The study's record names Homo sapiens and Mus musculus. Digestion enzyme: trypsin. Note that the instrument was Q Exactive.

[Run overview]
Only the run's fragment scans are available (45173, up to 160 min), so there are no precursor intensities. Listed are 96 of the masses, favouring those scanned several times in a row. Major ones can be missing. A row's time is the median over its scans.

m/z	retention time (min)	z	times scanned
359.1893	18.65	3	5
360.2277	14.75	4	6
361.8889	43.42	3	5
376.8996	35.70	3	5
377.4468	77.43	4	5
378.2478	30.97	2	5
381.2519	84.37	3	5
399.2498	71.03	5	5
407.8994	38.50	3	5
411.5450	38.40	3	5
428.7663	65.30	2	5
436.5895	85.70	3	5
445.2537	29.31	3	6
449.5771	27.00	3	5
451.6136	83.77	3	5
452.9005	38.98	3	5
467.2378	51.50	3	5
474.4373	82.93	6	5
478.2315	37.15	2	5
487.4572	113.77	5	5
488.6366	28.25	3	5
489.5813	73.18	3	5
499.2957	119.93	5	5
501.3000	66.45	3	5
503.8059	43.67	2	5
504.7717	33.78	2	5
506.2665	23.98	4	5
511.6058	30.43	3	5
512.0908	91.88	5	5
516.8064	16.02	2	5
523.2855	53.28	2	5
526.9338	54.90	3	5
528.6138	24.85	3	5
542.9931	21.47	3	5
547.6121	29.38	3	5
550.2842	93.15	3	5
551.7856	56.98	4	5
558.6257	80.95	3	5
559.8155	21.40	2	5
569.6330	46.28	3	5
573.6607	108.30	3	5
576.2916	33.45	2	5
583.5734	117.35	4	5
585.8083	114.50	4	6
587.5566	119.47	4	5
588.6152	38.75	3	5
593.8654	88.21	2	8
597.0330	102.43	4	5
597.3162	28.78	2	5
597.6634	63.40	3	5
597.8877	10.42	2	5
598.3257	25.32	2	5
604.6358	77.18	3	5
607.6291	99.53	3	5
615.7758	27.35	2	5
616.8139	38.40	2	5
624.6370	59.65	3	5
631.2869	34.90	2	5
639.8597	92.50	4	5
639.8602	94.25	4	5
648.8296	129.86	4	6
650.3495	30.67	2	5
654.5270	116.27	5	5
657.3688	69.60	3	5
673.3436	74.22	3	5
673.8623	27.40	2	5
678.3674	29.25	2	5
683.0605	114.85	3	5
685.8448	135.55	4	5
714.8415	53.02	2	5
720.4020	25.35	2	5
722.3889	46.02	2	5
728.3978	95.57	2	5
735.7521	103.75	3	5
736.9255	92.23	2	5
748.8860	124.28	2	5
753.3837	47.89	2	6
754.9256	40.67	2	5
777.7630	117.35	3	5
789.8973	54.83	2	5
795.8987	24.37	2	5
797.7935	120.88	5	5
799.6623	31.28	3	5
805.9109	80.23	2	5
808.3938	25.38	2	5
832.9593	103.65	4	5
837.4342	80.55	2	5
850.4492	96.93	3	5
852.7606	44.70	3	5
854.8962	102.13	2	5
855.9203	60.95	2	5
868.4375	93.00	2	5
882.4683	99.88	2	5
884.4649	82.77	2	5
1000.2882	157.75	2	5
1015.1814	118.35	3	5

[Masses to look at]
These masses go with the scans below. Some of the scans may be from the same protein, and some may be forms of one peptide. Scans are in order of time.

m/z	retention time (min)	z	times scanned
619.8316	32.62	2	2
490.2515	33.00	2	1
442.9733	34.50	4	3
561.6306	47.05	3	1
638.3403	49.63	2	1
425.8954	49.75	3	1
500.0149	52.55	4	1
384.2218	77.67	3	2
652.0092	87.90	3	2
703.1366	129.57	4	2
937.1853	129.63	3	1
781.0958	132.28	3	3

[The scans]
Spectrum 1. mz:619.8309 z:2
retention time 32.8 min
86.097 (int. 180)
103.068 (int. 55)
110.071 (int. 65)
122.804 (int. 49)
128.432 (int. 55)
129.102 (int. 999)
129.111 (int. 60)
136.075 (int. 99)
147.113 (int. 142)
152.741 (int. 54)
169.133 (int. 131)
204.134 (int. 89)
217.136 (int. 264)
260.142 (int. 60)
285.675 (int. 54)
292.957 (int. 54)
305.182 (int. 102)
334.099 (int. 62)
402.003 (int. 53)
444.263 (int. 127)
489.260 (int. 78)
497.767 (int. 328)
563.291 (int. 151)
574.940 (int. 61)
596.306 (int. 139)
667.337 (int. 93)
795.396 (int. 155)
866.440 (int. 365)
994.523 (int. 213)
Peptide: IMKAQAYQTGK
Certainty: almost certain
Protein: Endoplasmin (HSP90B1, P14625) (or a close relative)
Marked peaks:
| m/z | ion |
|---|---|
| 129.10 | y1-H2O |
| 866.44 | y8 |
| 497.77 | y9++ |
| 217.14 | a2 |
| 994.52 | y9 |
| 86.10 | Imm-L/I |
| 795.40 | y7 |
| 563.29 | y10++ |
| 147.11 | y1 |
| 596.31 | y5 |
| 444.26 | b4 |
| 305.18 | y3 |
| 136.08 | Imm-Y |
| 667.34 | y6 |
| 204.13 | y2 |
| 489.26 | y9-NH3++ |
| 260.14 | int(MK) |

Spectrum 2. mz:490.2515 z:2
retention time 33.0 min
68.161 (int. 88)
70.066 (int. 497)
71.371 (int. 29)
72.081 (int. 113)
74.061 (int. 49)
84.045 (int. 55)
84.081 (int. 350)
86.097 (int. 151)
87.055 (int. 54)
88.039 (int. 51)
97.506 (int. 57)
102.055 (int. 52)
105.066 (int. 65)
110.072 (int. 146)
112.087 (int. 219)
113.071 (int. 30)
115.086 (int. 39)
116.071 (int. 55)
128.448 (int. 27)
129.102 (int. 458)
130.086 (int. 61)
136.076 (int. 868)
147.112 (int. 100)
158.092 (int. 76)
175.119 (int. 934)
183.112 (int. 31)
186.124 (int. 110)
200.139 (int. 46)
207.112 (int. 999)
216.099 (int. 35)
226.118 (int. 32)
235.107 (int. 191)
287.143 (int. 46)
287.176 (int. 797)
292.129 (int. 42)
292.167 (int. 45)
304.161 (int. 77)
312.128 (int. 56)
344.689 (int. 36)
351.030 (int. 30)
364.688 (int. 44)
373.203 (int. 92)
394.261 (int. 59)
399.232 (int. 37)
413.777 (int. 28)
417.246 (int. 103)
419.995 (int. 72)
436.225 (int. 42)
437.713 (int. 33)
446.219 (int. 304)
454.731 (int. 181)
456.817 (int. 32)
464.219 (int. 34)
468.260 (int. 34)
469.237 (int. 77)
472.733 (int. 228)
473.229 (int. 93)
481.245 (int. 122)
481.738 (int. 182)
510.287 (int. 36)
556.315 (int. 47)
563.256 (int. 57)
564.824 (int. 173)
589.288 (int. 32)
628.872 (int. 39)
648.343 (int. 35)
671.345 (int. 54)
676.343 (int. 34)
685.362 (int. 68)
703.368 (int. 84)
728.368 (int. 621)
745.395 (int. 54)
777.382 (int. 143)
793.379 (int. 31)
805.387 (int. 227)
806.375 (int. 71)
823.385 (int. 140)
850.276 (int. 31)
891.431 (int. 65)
Peptide: AYGDRIER
Certainty: almost certain
Protein: Endoplasmin (HSP90B1, P14625)
Marked peaks:
| m/z | ion |
|---|---|
| 207.11 | a2 |
| 175.12 | y1 |
| 136.08 | Imm-Y |
| 287.18 | y4++ |
| 728.37 | y6-NH3 |
| 446.22 | y7-NH3++ |
| 805.39 | b7 |
| 112.09 | Imm-R-NH3 |
| 235.11 | b2 |
| 481.74 | precursor-NH3++ |
| 454.73 | y7++ |
| 86.10 | Imm-L/I |
| 777.38 | a7 |
| 481.25 | precursor-H2O++ |
| 417.25 | y3 |
| 373.20 | y6++ |
| 304.16 | y2 |
| 158.09 | y1-NH3 |
| 891.43 | y7-NH3 |
| 563.26 | b5 |
| 84.05 | Imm-E-H2O |
| 671.35 | y5-NH3 |
| 745.40 | y6 |
| 102.06 | Imm-E |
| 88.04 | Imm-D |
| 556.32 | y4-NH3 |
| 364.69 | y6-NH3++ |
| 292.13 | b3 |
| 399.23 | y3-H2O |
| 344.69 | y5++ |
| 648.34 | a6 |
| 676.34 | b6 |

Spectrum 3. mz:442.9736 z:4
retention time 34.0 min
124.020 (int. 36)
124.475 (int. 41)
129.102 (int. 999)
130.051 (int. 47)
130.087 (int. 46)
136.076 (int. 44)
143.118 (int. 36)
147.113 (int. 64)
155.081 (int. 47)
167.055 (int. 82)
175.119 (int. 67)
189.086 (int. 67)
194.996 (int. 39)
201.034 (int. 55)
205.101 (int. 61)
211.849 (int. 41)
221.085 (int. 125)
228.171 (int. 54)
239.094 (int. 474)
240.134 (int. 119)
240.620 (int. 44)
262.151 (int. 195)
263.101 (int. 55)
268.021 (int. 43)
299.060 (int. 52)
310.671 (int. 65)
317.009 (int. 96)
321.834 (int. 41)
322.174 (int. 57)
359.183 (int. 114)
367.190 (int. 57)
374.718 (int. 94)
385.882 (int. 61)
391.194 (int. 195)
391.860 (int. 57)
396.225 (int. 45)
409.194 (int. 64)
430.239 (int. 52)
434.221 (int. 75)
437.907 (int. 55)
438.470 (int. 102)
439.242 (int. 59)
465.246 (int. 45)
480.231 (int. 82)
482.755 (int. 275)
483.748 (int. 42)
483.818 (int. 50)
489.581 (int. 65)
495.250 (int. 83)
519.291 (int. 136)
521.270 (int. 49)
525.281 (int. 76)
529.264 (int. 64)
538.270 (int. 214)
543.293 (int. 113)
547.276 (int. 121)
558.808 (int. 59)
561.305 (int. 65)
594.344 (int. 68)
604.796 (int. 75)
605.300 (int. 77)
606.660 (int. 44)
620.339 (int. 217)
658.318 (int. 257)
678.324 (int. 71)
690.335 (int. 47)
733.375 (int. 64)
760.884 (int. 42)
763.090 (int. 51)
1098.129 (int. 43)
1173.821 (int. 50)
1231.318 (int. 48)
Peptide: EGVKFDESEKTKESR
Certainty: almost certain
Protein: Endoplasmin (HSP90B1, P14625)
Marked peaks:
| m/z | ion |
|---|---|
| 482.76 | y8++ |
| 658.32 | b6-H2O |
| 620.34 | y5 |
| 538.27 | y9-H2O++ |
| 262.15 | y2 |
| 391.19 | y3 |
| 519.29 | y4 |
| 547.28 | y9++ |
| 543.29 | b5-H2O |
| 438.47 | precursor-H2O++++ |
| 374.72 | y6++ |
| 495.25 | y12+++ |
| 605.30 | y10++ iso1 |
| 604.80 | y10++ |
| 678.32 | y11++ |
| 175.12 | y1 |
| 310.67 | y5++ |
| 561.31 | b5 |
| 733.38 | y12-H2O++ |
| 439.24 | y7++ |
| 322.17 | y8+++ |
| 430.24 | y7-H2O++ |
| 396.23 | b4-H2O |

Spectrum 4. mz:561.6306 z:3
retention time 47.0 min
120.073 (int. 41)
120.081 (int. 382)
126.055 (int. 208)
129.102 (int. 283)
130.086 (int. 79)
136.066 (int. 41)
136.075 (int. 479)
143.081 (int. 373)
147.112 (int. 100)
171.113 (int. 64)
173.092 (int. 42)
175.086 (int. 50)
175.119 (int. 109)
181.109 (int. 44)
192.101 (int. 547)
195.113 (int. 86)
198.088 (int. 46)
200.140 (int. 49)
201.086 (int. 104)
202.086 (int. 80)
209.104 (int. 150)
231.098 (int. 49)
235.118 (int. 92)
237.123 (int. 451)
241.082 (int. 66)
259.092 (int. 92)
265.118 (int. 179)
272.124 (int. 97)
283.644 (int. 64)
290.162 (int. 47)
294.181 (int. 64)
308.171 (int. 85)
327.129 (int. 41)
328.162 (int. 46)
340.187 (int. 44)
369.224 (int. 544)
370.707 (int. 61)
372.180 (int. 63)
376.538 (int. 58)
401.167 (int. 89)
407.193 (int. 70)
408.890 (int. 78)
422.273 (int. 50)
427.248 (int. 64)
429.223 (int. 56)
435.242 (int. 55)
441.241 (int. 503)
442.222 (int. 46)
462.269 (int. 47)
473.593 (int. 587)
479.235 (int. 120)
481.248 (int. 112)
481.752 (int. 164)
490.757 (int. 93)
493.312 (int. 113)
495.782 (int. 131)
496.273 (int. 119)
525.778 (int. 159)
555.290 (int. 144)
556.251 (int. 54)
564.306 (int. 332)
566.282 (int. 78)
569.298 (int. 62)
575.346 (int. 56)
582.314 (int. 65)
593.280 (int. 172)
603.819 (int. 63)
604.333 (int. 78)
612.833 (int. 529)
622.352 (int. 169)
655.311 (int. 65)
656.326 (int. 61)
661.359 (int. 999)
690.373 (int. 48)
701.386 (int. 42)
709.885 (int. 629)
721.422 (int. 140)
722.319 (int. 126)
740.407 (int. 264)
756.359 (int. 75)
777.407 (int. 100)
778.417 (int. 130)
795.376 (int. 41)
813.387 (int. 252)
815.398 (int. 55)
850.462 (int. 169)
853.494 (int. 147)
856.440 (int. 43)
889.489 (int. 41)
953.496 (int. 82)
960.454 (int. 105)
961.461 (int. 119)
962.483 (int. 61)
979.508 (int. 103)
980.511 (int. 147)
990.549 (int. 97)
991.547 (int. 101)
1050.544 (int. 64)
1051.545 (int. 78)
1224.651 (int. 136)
Peptide: YTPPPHHIGKGEPRP
Certainty: almost certain
Protein: NADH dehydrogenase [ubiquinone] iron-sulfur protein 5 (NDUFS5, O43920)
Marked peaks:
| m/z | ion |
|---|---|
| 661.36 | y12++ |
| 709.89 | y13++ |
| 473.59 | y13+++ |
| 369.22 | y3 |
| 612.83 | y11++ |
| 441.24 | y12+++ |
| 136.08 | Imm-Y |
| 237.12 | a2 |
| 564.31 | y10++ |
| 740.41 | y7 |
| 265.12 | b2 |
| 853.49 | y8 |
| 555.29 | y5 |
| 1224.65 | y11 |
| 495.78 | y9++ |
| 991.55 | y9 iso1 |
| 990.55 | y9 |
| 308.17 | int(HIG) |
| 566.28 | int(PPPHH) |
| 582.31 | int(PPHHI) |
| 427.25 | y8++ |
| 372.18 | int(PHH) |
| 603.82 | y11-H2O++ |
| 370.71 | y7++ |
| 429.22 | int(PPPH) |
Probable second peptide in the scan: AAEEVEAKFK [z=2] - b2 143.08, y1 147.11, b3 272.12, y2 294.18, b4 401.17, y3 422.27, y4 493.31, y5 622.35, y6 721.42, y7 850.46, y8 979.51, y9 1050.54

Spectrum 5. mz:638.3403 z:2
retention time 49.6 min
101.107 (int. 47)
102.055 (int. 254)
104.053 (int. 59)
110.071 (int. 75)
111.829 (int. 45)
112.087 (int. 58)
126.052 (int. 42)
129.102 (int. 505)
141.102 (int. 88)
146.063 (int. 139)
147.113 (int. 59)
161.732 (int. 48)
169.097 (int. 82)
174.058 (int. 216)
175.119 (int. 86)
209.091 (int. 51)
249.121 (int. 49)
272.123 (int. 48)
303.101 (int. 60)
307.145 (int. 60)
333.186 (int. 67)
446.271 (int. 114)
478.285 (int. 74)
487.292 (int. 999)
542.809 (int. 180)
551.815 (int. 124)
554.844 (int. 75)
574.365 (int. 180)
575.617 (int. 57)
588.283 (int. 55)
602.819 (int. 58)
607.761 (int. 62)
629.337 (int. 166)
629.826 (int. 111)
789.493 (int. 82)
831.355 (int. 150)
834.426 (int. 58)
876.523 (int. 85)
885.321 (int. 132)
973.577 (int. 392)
Peptide: [+42.0106]-MEPSSKKLTGR
Certainty: almost certain
Protein: Solute carrier family 2, facilitated glucose transporter member 1 (SLC2A1, P11166)
Marked peaks:
| m/z | ion |
|---|---|
| 487.29 | y9++ |
| 973.58 | y9 |
| 102.06 | Imm-E |
| 174.06 | b1 |
| 542.81 | y10-H2O++ |
| 574.37 | y5 |
| 629.34 | precursor-H2O++ |
| 146.06 | a1 |
| 551.82 | y10++ |
| 446.27 | y4 |
| 629.83 | precursor-NH3++ |
| 175.12 | y1 |
| 876.52 | y8 |
| 789.49 | y7 |
| 478.29 | y9-H2O++ |
| 333.19 | y3 |
| 303.10 | b2 |
| 104.05 | Imm-M |
| 112.09 | Imm-R-NH3 |
| 272.12 | int(PSS) |
| 101.11 | Imm-K |

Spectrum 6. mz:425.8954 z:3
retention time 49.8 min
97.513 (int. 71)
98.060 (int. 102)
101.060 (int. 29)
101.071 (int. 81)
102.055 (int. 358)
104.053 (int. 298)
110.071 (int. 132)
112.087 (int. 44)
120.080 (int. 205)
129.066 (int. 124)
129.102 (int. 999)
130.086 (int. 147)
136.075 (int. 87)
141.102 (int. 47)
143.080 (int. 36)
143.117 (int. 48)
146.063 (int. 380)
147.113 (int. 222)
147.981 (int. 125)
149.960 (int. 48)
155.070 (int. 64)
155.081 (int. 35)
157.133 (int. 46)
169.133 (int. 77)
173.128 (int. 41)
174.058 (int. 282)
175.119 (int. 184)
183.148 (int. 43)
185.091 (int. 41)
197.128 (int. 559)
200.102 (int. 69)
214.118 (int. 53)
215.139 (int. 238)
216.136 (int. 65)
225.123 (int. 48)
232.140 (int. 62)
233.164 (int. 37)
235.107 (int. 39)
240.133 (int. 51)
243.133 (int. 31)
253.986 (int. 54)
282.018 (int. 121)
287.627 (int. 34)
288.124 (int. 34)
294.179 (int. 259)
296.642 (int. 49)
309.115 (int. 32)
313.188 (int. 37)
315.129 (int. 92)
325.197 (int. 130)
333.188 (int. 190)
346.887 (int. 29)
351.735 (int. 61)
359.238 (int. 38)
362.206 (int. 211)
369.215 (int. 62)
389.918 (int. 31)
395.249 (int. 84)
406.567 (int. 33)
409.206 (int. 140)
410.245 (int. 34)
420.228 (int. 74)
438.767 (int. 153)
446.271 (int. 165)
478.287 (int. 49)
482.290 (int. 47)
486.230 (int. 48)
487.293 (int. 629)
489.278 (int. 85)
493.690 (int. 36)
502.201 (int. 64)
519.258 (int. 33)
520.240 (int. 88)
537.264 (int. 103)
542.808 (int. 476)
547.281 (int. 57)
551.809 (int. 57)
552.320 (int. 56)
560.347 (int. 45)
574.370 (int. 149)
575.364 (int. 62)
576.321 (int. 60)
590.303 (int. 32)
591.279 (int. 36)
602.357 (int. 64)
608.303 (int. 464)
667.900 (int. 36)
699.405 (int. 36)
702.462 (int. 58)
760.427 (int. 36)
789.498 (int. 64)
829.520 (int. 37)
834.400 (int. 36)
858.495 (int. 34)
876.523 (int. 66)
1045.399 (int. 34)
The same neutral mass as scan 5, at another charge and at about the same time. Shared peaks include that scan's y1, y3, y4, y5, y7, y8, y9++ and y10++.
Peptide: [+42.0106]-MEPSSKKLTGR
Certainty: almost certain
Protein: Solute carrier family 2, facilitated glucose transporter member 1 (SLC2A1, P11166)
Marked peaks:
| m/z | ion |
|---|---|
| 487.29 | y9++ |
| 542.81 | y10-H2O++ |
| 146.06 | a1 |
| 102.06 | Imm-E |
| 104.05 | Imm-M |
| 174.06 | b1 |
| 333.19 | y3 |
| 175.12 | y1 |
| 446.27 | y4 |
| 438.77 | y8++ |
| 574.37 | y5 |
| 325.20 | y9+++ |
| 395.25 | y7++ |
| 876.52 | y8 |
| 789.50 | y7 |
| 232.14 | y2 |
| 351.74 | y6++ |
| 702.46 | y6 |
| 551.81 | y10++ |
| 478.29 | y9-H2O++ |
| 112.09 | Imm-R-NH3 |

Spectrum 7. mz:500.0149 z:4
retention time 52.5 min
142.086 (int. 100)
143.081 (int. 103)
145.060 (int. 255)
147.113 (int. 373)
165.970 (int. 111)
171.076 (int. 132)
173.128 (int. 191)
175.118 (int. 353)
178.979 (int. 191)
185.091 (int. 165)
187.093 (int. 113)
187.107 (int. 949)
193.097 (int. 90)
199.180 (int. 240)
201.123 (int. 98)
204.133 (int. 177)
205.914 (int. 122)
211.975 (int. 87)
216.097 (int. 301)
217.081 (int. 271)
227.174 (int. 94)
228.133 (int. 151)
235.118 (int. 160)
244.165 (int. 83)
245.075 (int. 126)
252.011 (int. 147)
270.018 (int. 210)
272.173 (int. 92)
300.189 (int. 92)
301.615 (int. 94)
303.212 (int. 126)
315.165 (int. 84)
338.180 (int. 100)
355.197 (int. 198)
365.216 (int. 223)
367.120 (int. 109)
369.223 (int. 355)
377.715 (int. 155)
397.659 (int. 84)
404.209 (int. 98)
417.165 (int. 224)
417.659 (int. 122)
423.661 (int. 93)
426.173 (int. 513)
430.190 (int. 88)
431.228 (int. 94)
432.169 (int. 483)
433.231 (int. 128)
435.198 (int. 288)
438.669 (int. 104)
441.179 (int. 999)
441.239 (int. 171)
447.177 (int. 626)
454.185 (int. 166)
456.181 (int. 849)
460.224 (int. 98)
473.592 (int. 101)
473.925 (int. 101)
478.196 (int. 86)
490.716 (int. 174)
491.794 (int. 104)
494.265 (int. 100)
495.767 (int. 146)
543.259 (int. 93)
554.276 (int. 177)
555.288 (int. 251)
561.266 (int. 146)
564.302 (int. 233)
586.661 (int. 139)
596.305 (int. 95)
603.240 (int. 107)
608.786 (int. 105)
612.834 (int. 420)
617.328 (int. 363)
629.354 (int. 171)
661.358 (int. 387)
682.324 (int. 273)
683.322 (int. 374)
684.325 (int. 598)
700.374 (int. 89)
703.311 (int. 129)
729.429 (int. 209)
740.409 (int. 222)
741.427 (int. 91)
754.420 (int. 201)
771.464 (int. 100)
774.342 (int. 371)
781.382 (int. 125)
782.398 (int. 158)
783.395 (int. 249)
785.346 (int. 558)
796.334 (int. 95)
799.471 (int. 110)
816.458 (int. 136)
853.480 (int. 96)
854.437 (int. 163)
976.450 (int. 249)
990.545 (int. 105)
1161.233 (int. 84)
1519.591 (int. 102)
Relative to scan 4, this peptide measures about 314.16 Da heavier. Recurring here: that scan's y7, y8, y9, y10++, y11++, y12++, y12+++ and y13+++.
Peptide: EGKYTPPPHHIGKGEPRP
Certainty: highly likely
Protein: NADH dehydrogenase [ubiquinone] iron-sulfur protein 5 (NDUFS5, O43920)
Marked peaks:
| m/z | ion |
|---|---|
| 612.83 | y11++ |
| 661.36 | y12++ |
| 369.22 | y3 |
| 555.29 | y5 |
| 564.30 | y10++ |
| 740.41 | y7 |
| 441.24 | y12+++ |
| 854.44 | b16-H2O++ |
| 495.77 | precursor-NH3++++ |
| 561.27 | b5-H2O |
| 990.55 | y9 |
| 473.93 | y13+++ iso1 |
| 473.59 | y13+++ |
| 460.22 | b4-H2O |
| 853.48 | y8 |
| 272.17 | y2 |
| 315.17 | b3 |

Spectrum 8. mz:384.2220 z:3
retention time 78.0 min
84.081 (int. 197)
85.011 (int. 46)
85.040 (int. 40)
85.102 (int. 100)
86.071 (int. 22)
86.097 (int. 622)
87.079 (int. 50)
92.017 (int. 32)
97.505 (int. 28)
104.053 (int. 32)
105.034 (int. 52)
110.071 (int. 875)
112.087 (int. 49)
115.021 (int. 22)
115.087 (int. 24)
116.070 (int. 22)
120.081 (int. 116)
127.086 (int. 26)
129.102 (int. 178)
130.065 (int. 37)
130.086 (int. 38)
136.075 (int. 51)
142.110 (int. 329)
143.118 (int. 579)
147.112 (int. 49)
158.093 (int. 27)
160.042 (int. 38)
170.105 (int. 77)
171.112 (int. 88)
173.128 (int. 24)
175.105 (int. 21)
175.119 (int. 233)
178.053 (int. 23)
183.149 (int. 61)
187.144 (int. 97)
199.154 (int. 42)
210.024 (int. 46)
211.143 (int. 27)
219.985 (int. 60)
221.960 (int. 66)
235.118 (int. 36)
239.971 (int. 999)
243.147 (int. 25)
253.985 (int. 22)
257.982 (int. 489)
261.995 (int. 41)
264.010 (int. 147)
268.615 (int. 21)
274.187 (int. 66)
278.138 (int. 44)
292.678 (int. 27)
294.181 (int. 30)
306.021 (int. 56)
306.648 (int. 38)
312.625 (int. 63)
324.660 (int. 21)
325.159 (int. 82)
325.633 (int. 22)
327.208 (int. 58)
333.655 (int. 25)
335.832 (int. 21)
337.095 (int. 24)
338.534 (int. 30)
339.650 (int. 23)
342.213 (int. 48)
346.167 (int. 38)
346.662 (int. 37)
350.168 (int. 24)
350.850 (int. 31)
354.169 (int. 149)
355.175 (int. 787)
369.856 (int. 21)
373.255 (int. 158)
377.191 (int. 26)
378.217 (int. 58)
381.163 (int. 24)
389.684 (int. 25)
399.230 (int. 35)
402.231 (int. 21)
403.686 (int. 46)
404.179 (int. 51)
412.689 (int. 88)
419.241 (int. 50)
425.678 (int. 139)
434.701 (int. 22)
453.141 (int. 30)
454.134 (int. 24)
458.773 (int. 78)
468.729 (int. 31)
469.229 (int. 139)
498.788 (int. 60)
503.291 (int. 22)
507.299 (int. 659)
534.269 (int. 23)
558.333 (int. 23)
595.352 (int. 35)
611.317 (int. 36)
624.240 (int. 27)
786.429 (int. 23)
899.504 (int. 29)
Peptide: HPLIRDMLR
Certainty: almost certain
Protein: Endoplasmin (HSP90B1, P14625) (or a close relative)
Marked peaks:
| m/z | ion |
|---|---|
| 110.07 | Imm-H |
| 507.30 | y8++ |
| 86.10 | Imm-L/I |
| 175.12 | y1 |
| 458.77 | y7++ |
| 498.79 | y8-NH3++ |
| 378.22 | precursor-H2O+++ |
| 419.24 | y3 |
| 112.09 | Imm-R-NH3 |
| 235.12 | b2 |
| 595.35 | int(PLIRD) |
| 104.05 | Imm-M |
| 338.53 | y8+++ |
| 899.50 | y7-NH3 |
| 158.09 | y1-NH3 |
| 534.27 | y4 |
| 786.43 | y6-NH3 |
| 402.23 | y6++ |

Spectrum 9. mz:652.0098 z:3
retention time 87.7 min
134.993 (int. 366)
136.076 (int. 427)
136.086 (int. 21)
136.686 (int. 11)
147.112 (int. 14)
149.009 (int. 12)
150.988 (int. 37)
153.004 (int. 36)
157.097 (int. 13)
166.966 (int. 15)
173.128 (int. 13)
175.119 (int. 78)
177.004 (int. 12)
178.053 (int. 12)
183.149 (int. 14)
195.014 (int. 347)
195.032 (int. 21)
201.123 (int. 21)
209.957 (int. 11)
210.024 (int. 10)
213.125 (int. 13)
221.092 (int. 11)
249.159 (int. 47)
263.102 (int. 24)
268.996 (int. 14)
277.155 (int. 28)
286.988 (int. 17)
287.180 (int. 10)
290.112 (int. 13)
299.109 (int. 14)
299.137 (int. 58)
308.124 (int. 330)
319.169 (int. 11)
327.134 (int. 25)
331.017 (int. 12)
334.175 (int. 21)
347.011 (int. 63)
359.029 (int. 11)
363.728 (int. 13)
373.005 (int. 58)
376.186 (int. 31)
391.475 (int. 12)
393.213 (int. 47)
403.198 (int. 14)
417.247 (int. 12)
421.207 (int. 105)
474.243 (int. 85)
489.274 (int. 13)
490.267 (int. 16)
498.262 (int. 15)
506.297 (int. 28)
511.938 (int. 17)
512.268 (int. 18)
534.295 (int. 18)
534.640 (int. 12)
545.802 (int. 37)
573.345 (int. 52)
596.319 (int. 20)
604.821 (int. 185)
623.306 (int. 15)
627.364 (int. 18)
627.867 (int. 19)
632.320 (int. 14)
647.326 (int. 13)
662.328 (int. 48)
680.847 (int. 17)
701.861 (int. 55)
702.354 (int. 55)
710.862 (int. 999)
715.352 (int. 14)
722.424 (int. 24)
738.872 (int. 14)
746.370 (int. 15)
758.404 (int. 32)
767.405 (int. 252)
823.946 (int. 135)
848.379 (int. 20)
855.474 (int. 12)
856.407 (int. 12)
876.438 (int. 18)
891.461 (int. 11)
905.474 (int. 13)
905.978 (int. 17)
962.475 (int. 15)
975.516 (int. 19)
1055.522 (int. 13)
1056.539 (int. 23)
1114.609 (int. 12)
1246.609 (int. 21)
Against scan 2, this peptide measures about 974.52 Da heavier. Recurring here: scan 2's y1, y3 and y4++.
Peptide: SGYLLPDTKAYGDRIER
Certainty: highly likely
Protein: Endoplasmin (HSP90B1, P14625)
Marked peaks:
| m/z | ion |
|---|---|
| 710.86 | y12++ |
| 136.08 | Imm-Y |
| 308.12 | b3 |
| 767.41 | y13++ |
| 604.82 | y10++ |
| 823.95 | y14++ |
| 421.21 | b4 |
| 175.12 | y1 |
| 702.35 | y12-NH3++ |
| 701.86 | y12-H2O++ |
| 573.35 | y4 |
| 393.21 | a4 |
| 249.16 | int(YL-CO) |
| 758.40 | y13-H2O++ |
| 506.30 | a5 |
| 277.16 | int(YL) |
| 334.18 | int(GYL) |
| 975.52 | b9 |
| 534.30 | b5 |
| 905.98 | y15++ iso1 |
| 962.48 | y8-NH3 |
| 746.37 | b7 |
| 403.20 | b4-H2O |
| 905.47 | y15++ |
| 290.11 | b3-H2O |
| 417.25 | y3 |
| 221.09 | int(GY) |
| 287.18 | y4++ |

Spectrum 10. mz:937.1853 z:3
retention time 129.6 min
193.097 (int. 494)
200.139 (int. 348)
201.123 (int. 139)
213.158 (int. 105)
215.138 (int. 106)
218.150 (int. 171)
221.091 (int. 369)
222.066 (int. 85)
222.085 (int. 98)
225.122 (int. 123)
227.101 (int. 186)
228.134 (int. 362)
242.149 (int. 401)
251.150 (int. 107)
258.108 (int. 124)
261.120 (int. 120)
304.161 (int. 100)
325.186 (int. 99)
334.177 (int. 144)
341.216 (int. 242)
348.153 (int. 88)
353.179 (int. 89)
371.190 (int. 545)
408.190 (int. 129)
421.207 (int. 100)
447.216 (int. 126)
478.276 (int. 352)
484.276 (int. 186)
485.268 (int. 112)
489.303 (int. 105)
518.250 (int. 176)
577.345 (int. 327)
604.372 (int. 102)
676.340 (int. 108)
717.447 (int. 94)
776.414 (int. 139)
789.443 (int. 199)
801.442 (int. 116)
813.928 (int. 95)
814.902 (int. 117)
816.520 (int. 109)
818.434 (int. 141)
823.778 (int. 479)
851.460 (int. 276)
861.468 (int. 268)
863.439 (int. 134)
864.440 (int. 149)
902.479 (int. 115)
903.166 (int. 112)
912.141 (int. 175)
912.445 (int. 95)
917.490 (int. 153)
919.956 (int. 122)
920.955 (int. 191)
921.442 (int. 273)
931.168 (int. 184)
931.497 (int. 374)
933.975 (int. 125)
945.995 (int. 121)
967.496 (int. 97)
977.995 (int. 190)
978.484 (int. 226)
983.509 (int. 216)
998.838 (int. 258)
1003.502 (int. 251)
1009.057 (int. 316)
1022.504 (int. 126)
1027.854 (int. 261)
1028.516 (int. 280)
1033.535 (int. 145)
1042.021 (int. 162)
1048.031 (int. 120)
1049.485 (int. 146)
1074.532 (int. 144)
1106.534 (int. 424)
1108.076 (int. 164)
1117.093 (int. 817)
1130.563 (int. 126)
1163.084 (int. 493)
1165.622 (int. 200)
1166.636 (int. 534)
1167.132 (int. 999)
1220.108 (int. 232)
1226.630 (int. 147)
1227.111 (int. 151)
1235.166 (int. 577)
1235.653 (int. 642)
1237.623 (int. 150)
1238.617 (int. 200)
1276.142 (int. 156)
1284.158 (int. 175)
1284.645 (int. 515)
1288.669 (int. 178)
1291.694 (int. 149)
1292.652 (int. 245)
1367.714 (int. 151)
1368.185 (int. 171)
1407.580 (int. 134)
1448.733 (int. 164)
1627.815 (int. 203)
Peptide: NLLHVTDTGVGMTREELVKNLGTIAK
Certainty: highly likely
Protein: Endoplasmin (HSP90B1, P14625)
Marked peaks:
| m/z | ion |
|---|---|
| 1167.13 | y22++ iso1 |
| 1117.09 | y21++ |
| 1235.17 | y23++ |
| 1166.64 | y22++ |
| 823.78 | y23+++ |
| 931.50 | precursor-NH3+++ |
| 228.13 | b2 |
| 478.28 | b4 |
| 200.14 | a2 |
| 577.35 | b5 |
| 1009.06 | y19++ |
| 861.47 | y24+++ |
| 341.22 | b3 |
| 983.51 | b18++ |
| 1238.62 | b12 |
| 931.17 | precursor-H2O+++ |
| 218.15 | y2 |
| 1108.08 | y21-H2O++ |
| 1291.69 | y24++ |
| 1226.63 | y23-NH3++ |
| 1033.54 | b10-NH3 |
| 201.12 | y2-NH3 |
| 933.98 | b17++ |
| 489.30 | y5 |

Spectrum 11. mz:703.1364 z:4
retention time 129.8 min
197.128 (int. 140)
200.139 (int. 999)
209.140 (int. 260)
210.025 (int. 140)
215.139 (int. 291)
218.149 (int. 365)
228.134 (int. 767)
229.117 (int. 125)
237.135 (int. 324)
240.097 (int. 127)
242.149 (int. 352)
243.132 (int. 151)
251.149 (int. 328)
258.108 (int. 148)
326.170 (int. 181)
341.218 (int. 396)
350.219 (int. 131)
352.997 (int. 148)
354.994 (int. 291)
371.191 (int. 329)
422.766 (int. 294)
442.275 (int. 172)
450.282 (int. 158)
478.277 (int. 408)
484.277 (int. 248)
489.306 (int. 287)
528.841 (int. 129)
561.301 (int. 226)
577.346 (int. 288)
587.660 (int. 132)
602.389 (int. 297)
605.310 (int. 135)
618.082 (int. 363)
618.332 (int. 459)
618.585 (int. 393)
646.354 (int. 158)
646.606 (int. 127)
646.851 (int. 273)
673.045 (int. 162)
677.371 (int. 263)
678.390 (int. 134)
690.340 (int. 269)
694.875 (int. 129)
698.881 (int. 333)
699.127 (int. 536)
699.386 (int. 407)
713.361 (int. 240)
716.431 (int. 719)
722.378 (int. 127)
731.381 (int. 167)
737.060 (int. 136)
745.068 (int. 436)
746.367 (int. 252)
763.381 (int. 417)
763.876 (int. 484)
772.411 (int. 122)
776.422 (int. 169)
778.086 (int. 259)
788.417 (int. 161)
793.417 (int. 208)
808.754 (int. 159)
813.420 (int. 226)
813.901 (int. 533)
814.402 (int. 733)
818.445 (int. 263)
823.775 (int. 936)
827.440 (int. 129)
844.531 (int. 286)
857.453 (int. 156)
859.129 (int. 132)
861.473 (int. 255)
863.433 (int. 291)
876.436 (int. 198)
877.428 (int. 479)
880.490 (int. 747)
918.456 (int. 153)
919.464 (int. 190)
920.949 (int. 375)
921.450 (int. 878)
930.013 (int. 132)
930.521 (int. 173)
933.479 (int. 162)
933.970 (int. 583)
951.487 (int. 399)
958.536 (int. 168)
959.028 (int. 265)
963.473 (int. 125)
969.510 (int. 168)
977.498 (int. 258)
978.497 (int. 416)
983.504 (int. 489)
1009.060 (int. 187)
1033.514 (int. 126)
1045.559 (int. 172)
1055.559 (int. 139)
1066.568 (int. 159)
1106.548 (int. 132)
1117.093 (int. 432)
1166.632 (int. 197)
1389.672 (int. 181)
The same neutral mass as scan 10, at another charge and at about the same time. Shared peaks include that scan's b18++, y2, y5, y19++, y21++, y22++, y23+++ and y24+++.
Peptide: NLLHVTDTGVGMTREELVKNLGTIAK
Certainty: almost certain
Protein: Endoplasmin (HSP90B1, P14625)
Marked peaks:
| m/z | ion |
|---|---|
| 200.14 | a2 |
| 823.78 | y23+++ |
| 228.13 | b2 |
| 880.49 | y16++ |
| 716.43 | y7 |
| 933.97 | b17++ |
| 699.13 | precursor-NH3++++ iso1 |
| 983.50 | b18++ |
| 877.43 | b16++ |
| 618.33 | y23++++ iso1 |
| 745.07 | y21+++ |
| 1117.09 | y21++ |
| 478.28 | b4 |
| 951.49 | b9 |
| 341.22 | b3 |
| 618.59 | y23++++ iso2 |
| 218.15 | y2 |
| 618.08 | y23++++ |
| 698.88 | precursor-NH3++++ |
| 251.15 | int(LH) |
| 237.14 | int(HV) |
| 602.39 | y6 |
| 422.77 | y8++ |
| 215.14 | int(TI) |
| 577.35 | b5 |
| 489.31 | y5 |
| 844.53 | y8 |
| 209.14 | int(HV-CO) |
| 778.09 | y22+++ |
| 861.47 | y24+++ |
| 793.42 | b7 |
| 1166.63 | y22++ |
| 1009.06 | y19++ |
| 930.52 | y17++ iso1 |
| 958.54 | y18++ |
| 673.05 | y19+++ |
| 933.48 | b9-H2O |
| 1066.57 | y20++ |
| 646.35 | y24++++ |
| 450.28 | a4 |
| 243.13 | int(EL) |
| 197.13 | int(TI-H2O) |
| 678.39 | b6 |
| 930.01 | y17++ |
| 350.22 | int(LHV) |
| 528.84 | y10++ |
| 646.61 | y24++++ iso1 |

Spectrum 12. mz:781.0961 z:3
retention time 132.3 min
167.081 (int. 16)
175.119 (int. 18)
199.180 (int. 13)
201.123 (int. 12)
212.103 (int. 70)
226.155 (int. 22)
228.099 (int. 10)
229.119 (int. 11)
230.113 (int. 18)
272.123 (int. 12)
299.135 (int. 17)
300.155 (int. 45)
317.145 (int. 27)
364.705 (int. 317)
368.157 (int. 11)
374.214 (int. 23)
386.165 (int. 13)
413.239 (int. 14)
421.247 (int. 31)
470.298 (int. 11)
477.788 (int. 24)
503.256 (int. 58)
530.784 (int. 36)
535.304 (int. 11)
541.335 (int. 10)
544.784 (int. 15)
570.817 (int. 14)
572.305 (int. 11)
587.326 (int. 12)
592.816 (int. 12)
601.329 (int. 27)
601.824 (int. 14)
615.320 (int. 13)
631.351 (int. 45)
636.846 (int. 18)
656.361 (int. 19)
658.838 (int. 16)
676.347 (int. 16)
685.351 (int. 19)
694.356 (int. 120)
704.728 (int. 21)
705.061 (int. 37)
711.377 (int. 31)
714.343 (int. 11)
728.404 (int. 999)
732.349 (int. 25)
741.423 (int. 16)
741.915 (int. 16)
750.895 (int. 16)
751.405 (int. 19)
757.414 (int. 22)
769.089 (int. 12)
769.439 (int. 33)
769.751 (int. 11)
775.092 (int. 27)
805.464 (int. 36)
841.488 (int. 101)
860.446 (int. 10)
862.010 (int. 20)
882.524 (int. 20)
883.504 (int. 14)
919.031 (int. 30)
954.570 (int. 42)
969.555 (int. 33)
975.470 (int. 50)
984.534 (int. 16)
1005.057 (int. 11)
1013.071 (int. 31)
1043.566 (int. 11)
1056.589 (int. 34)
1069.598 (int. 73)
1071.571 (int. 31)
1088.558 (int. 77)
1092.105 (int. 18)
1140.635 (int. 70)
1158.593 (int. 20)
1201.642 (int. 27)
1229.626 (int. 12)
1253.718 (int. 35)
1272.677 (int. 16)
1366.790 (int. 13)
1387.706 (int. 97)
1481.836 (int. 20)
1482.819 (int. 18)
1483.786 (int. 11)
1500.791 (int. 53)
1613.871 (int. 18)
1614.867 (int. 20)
Peptide: LDGGLDKLKEATIQLDELNQK
Certainty: more likely than not
Other candidates: LDGGLDKLKEAITQLDELNQK - less likely
Protein: Dynein axonemal heavy chain 10 (DNAH10, Q8IVF4), if the peptide is right
Marked peaks (first sequence):
| m/z | ion |
|---|---|
| 1069.60 | b10 |
| 1140.64 | b11 |
| 631.35 | y5 |
| 705.06 | y19+++ |
| 775.09 | precursor-H2O+++ |
| 1201.64 | y10 |
| 601.33 | y10++ |
| 636.85 | y11++ |
| 1482.82 | b14 |
| 741.92 | b14++ |
| 1272.68 | y11 |
| 570.82 | b11++ |
| 592.82 | y10-NH3++ |
| 201.12 | a2 |
| 535.30 | b10++ |
| 229.12 | b2 |

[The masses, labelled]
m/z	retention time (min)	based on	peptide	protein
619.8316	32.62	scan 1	IMKAQAYQTGK	HSP90B1 (or a close relative)
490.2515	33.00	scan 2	AYGDRIER	HSP90B1
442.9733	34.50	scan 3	EGVKFDESEKTKESR	HSP90B1
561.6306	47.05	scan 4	YTPPPHHIGKGEPRP	NDUFS5
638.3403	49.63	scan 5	[+42.0106]-MEPSSKKLTGR	SLC2A1
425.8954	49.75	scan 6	[+42.0106]-MEPSSKKLTGR	SLC2A1
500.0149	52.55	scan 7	EGKYTPPPHHIGKGEPRP	NDUFS5
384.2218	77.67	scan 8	HPLIRDMLR	HSP90B1 (or a close relative)
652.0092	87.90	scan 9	SGYLLPDTKAYGDRIER	HSP90B1
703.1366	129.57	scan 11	NLLHVTDTGVGMTREELVKNLGTIAK	HSP90B1
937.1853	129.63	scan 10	NLLHVTDTGVGMTREELVKNLGTIAK	HSP90B1
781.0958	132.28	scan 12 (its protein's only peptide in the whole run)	LDGGLDKLKEATIQLDELNQK (uncertain)	DNAH10, if the peptide is right (rests on one peptide)

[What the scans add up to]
- Scans 1, 2, 3, 8, 9, 10 and 11: 6 peptides of Endoplasmin (HSP90B1, P14625). These scans cover residues 143-168, 594-608, 661-671, 691-699 and 725-741 of its 803 residues. 2 of the peptides could also come from a close relative.
- Scans 4 and 7: 2 peptides of NADH dehydrogenase [ubiquinone] iron-sulfur protein 5 (NDUFS5, O43920). These scans cover residues 89-106 of its 106 residues.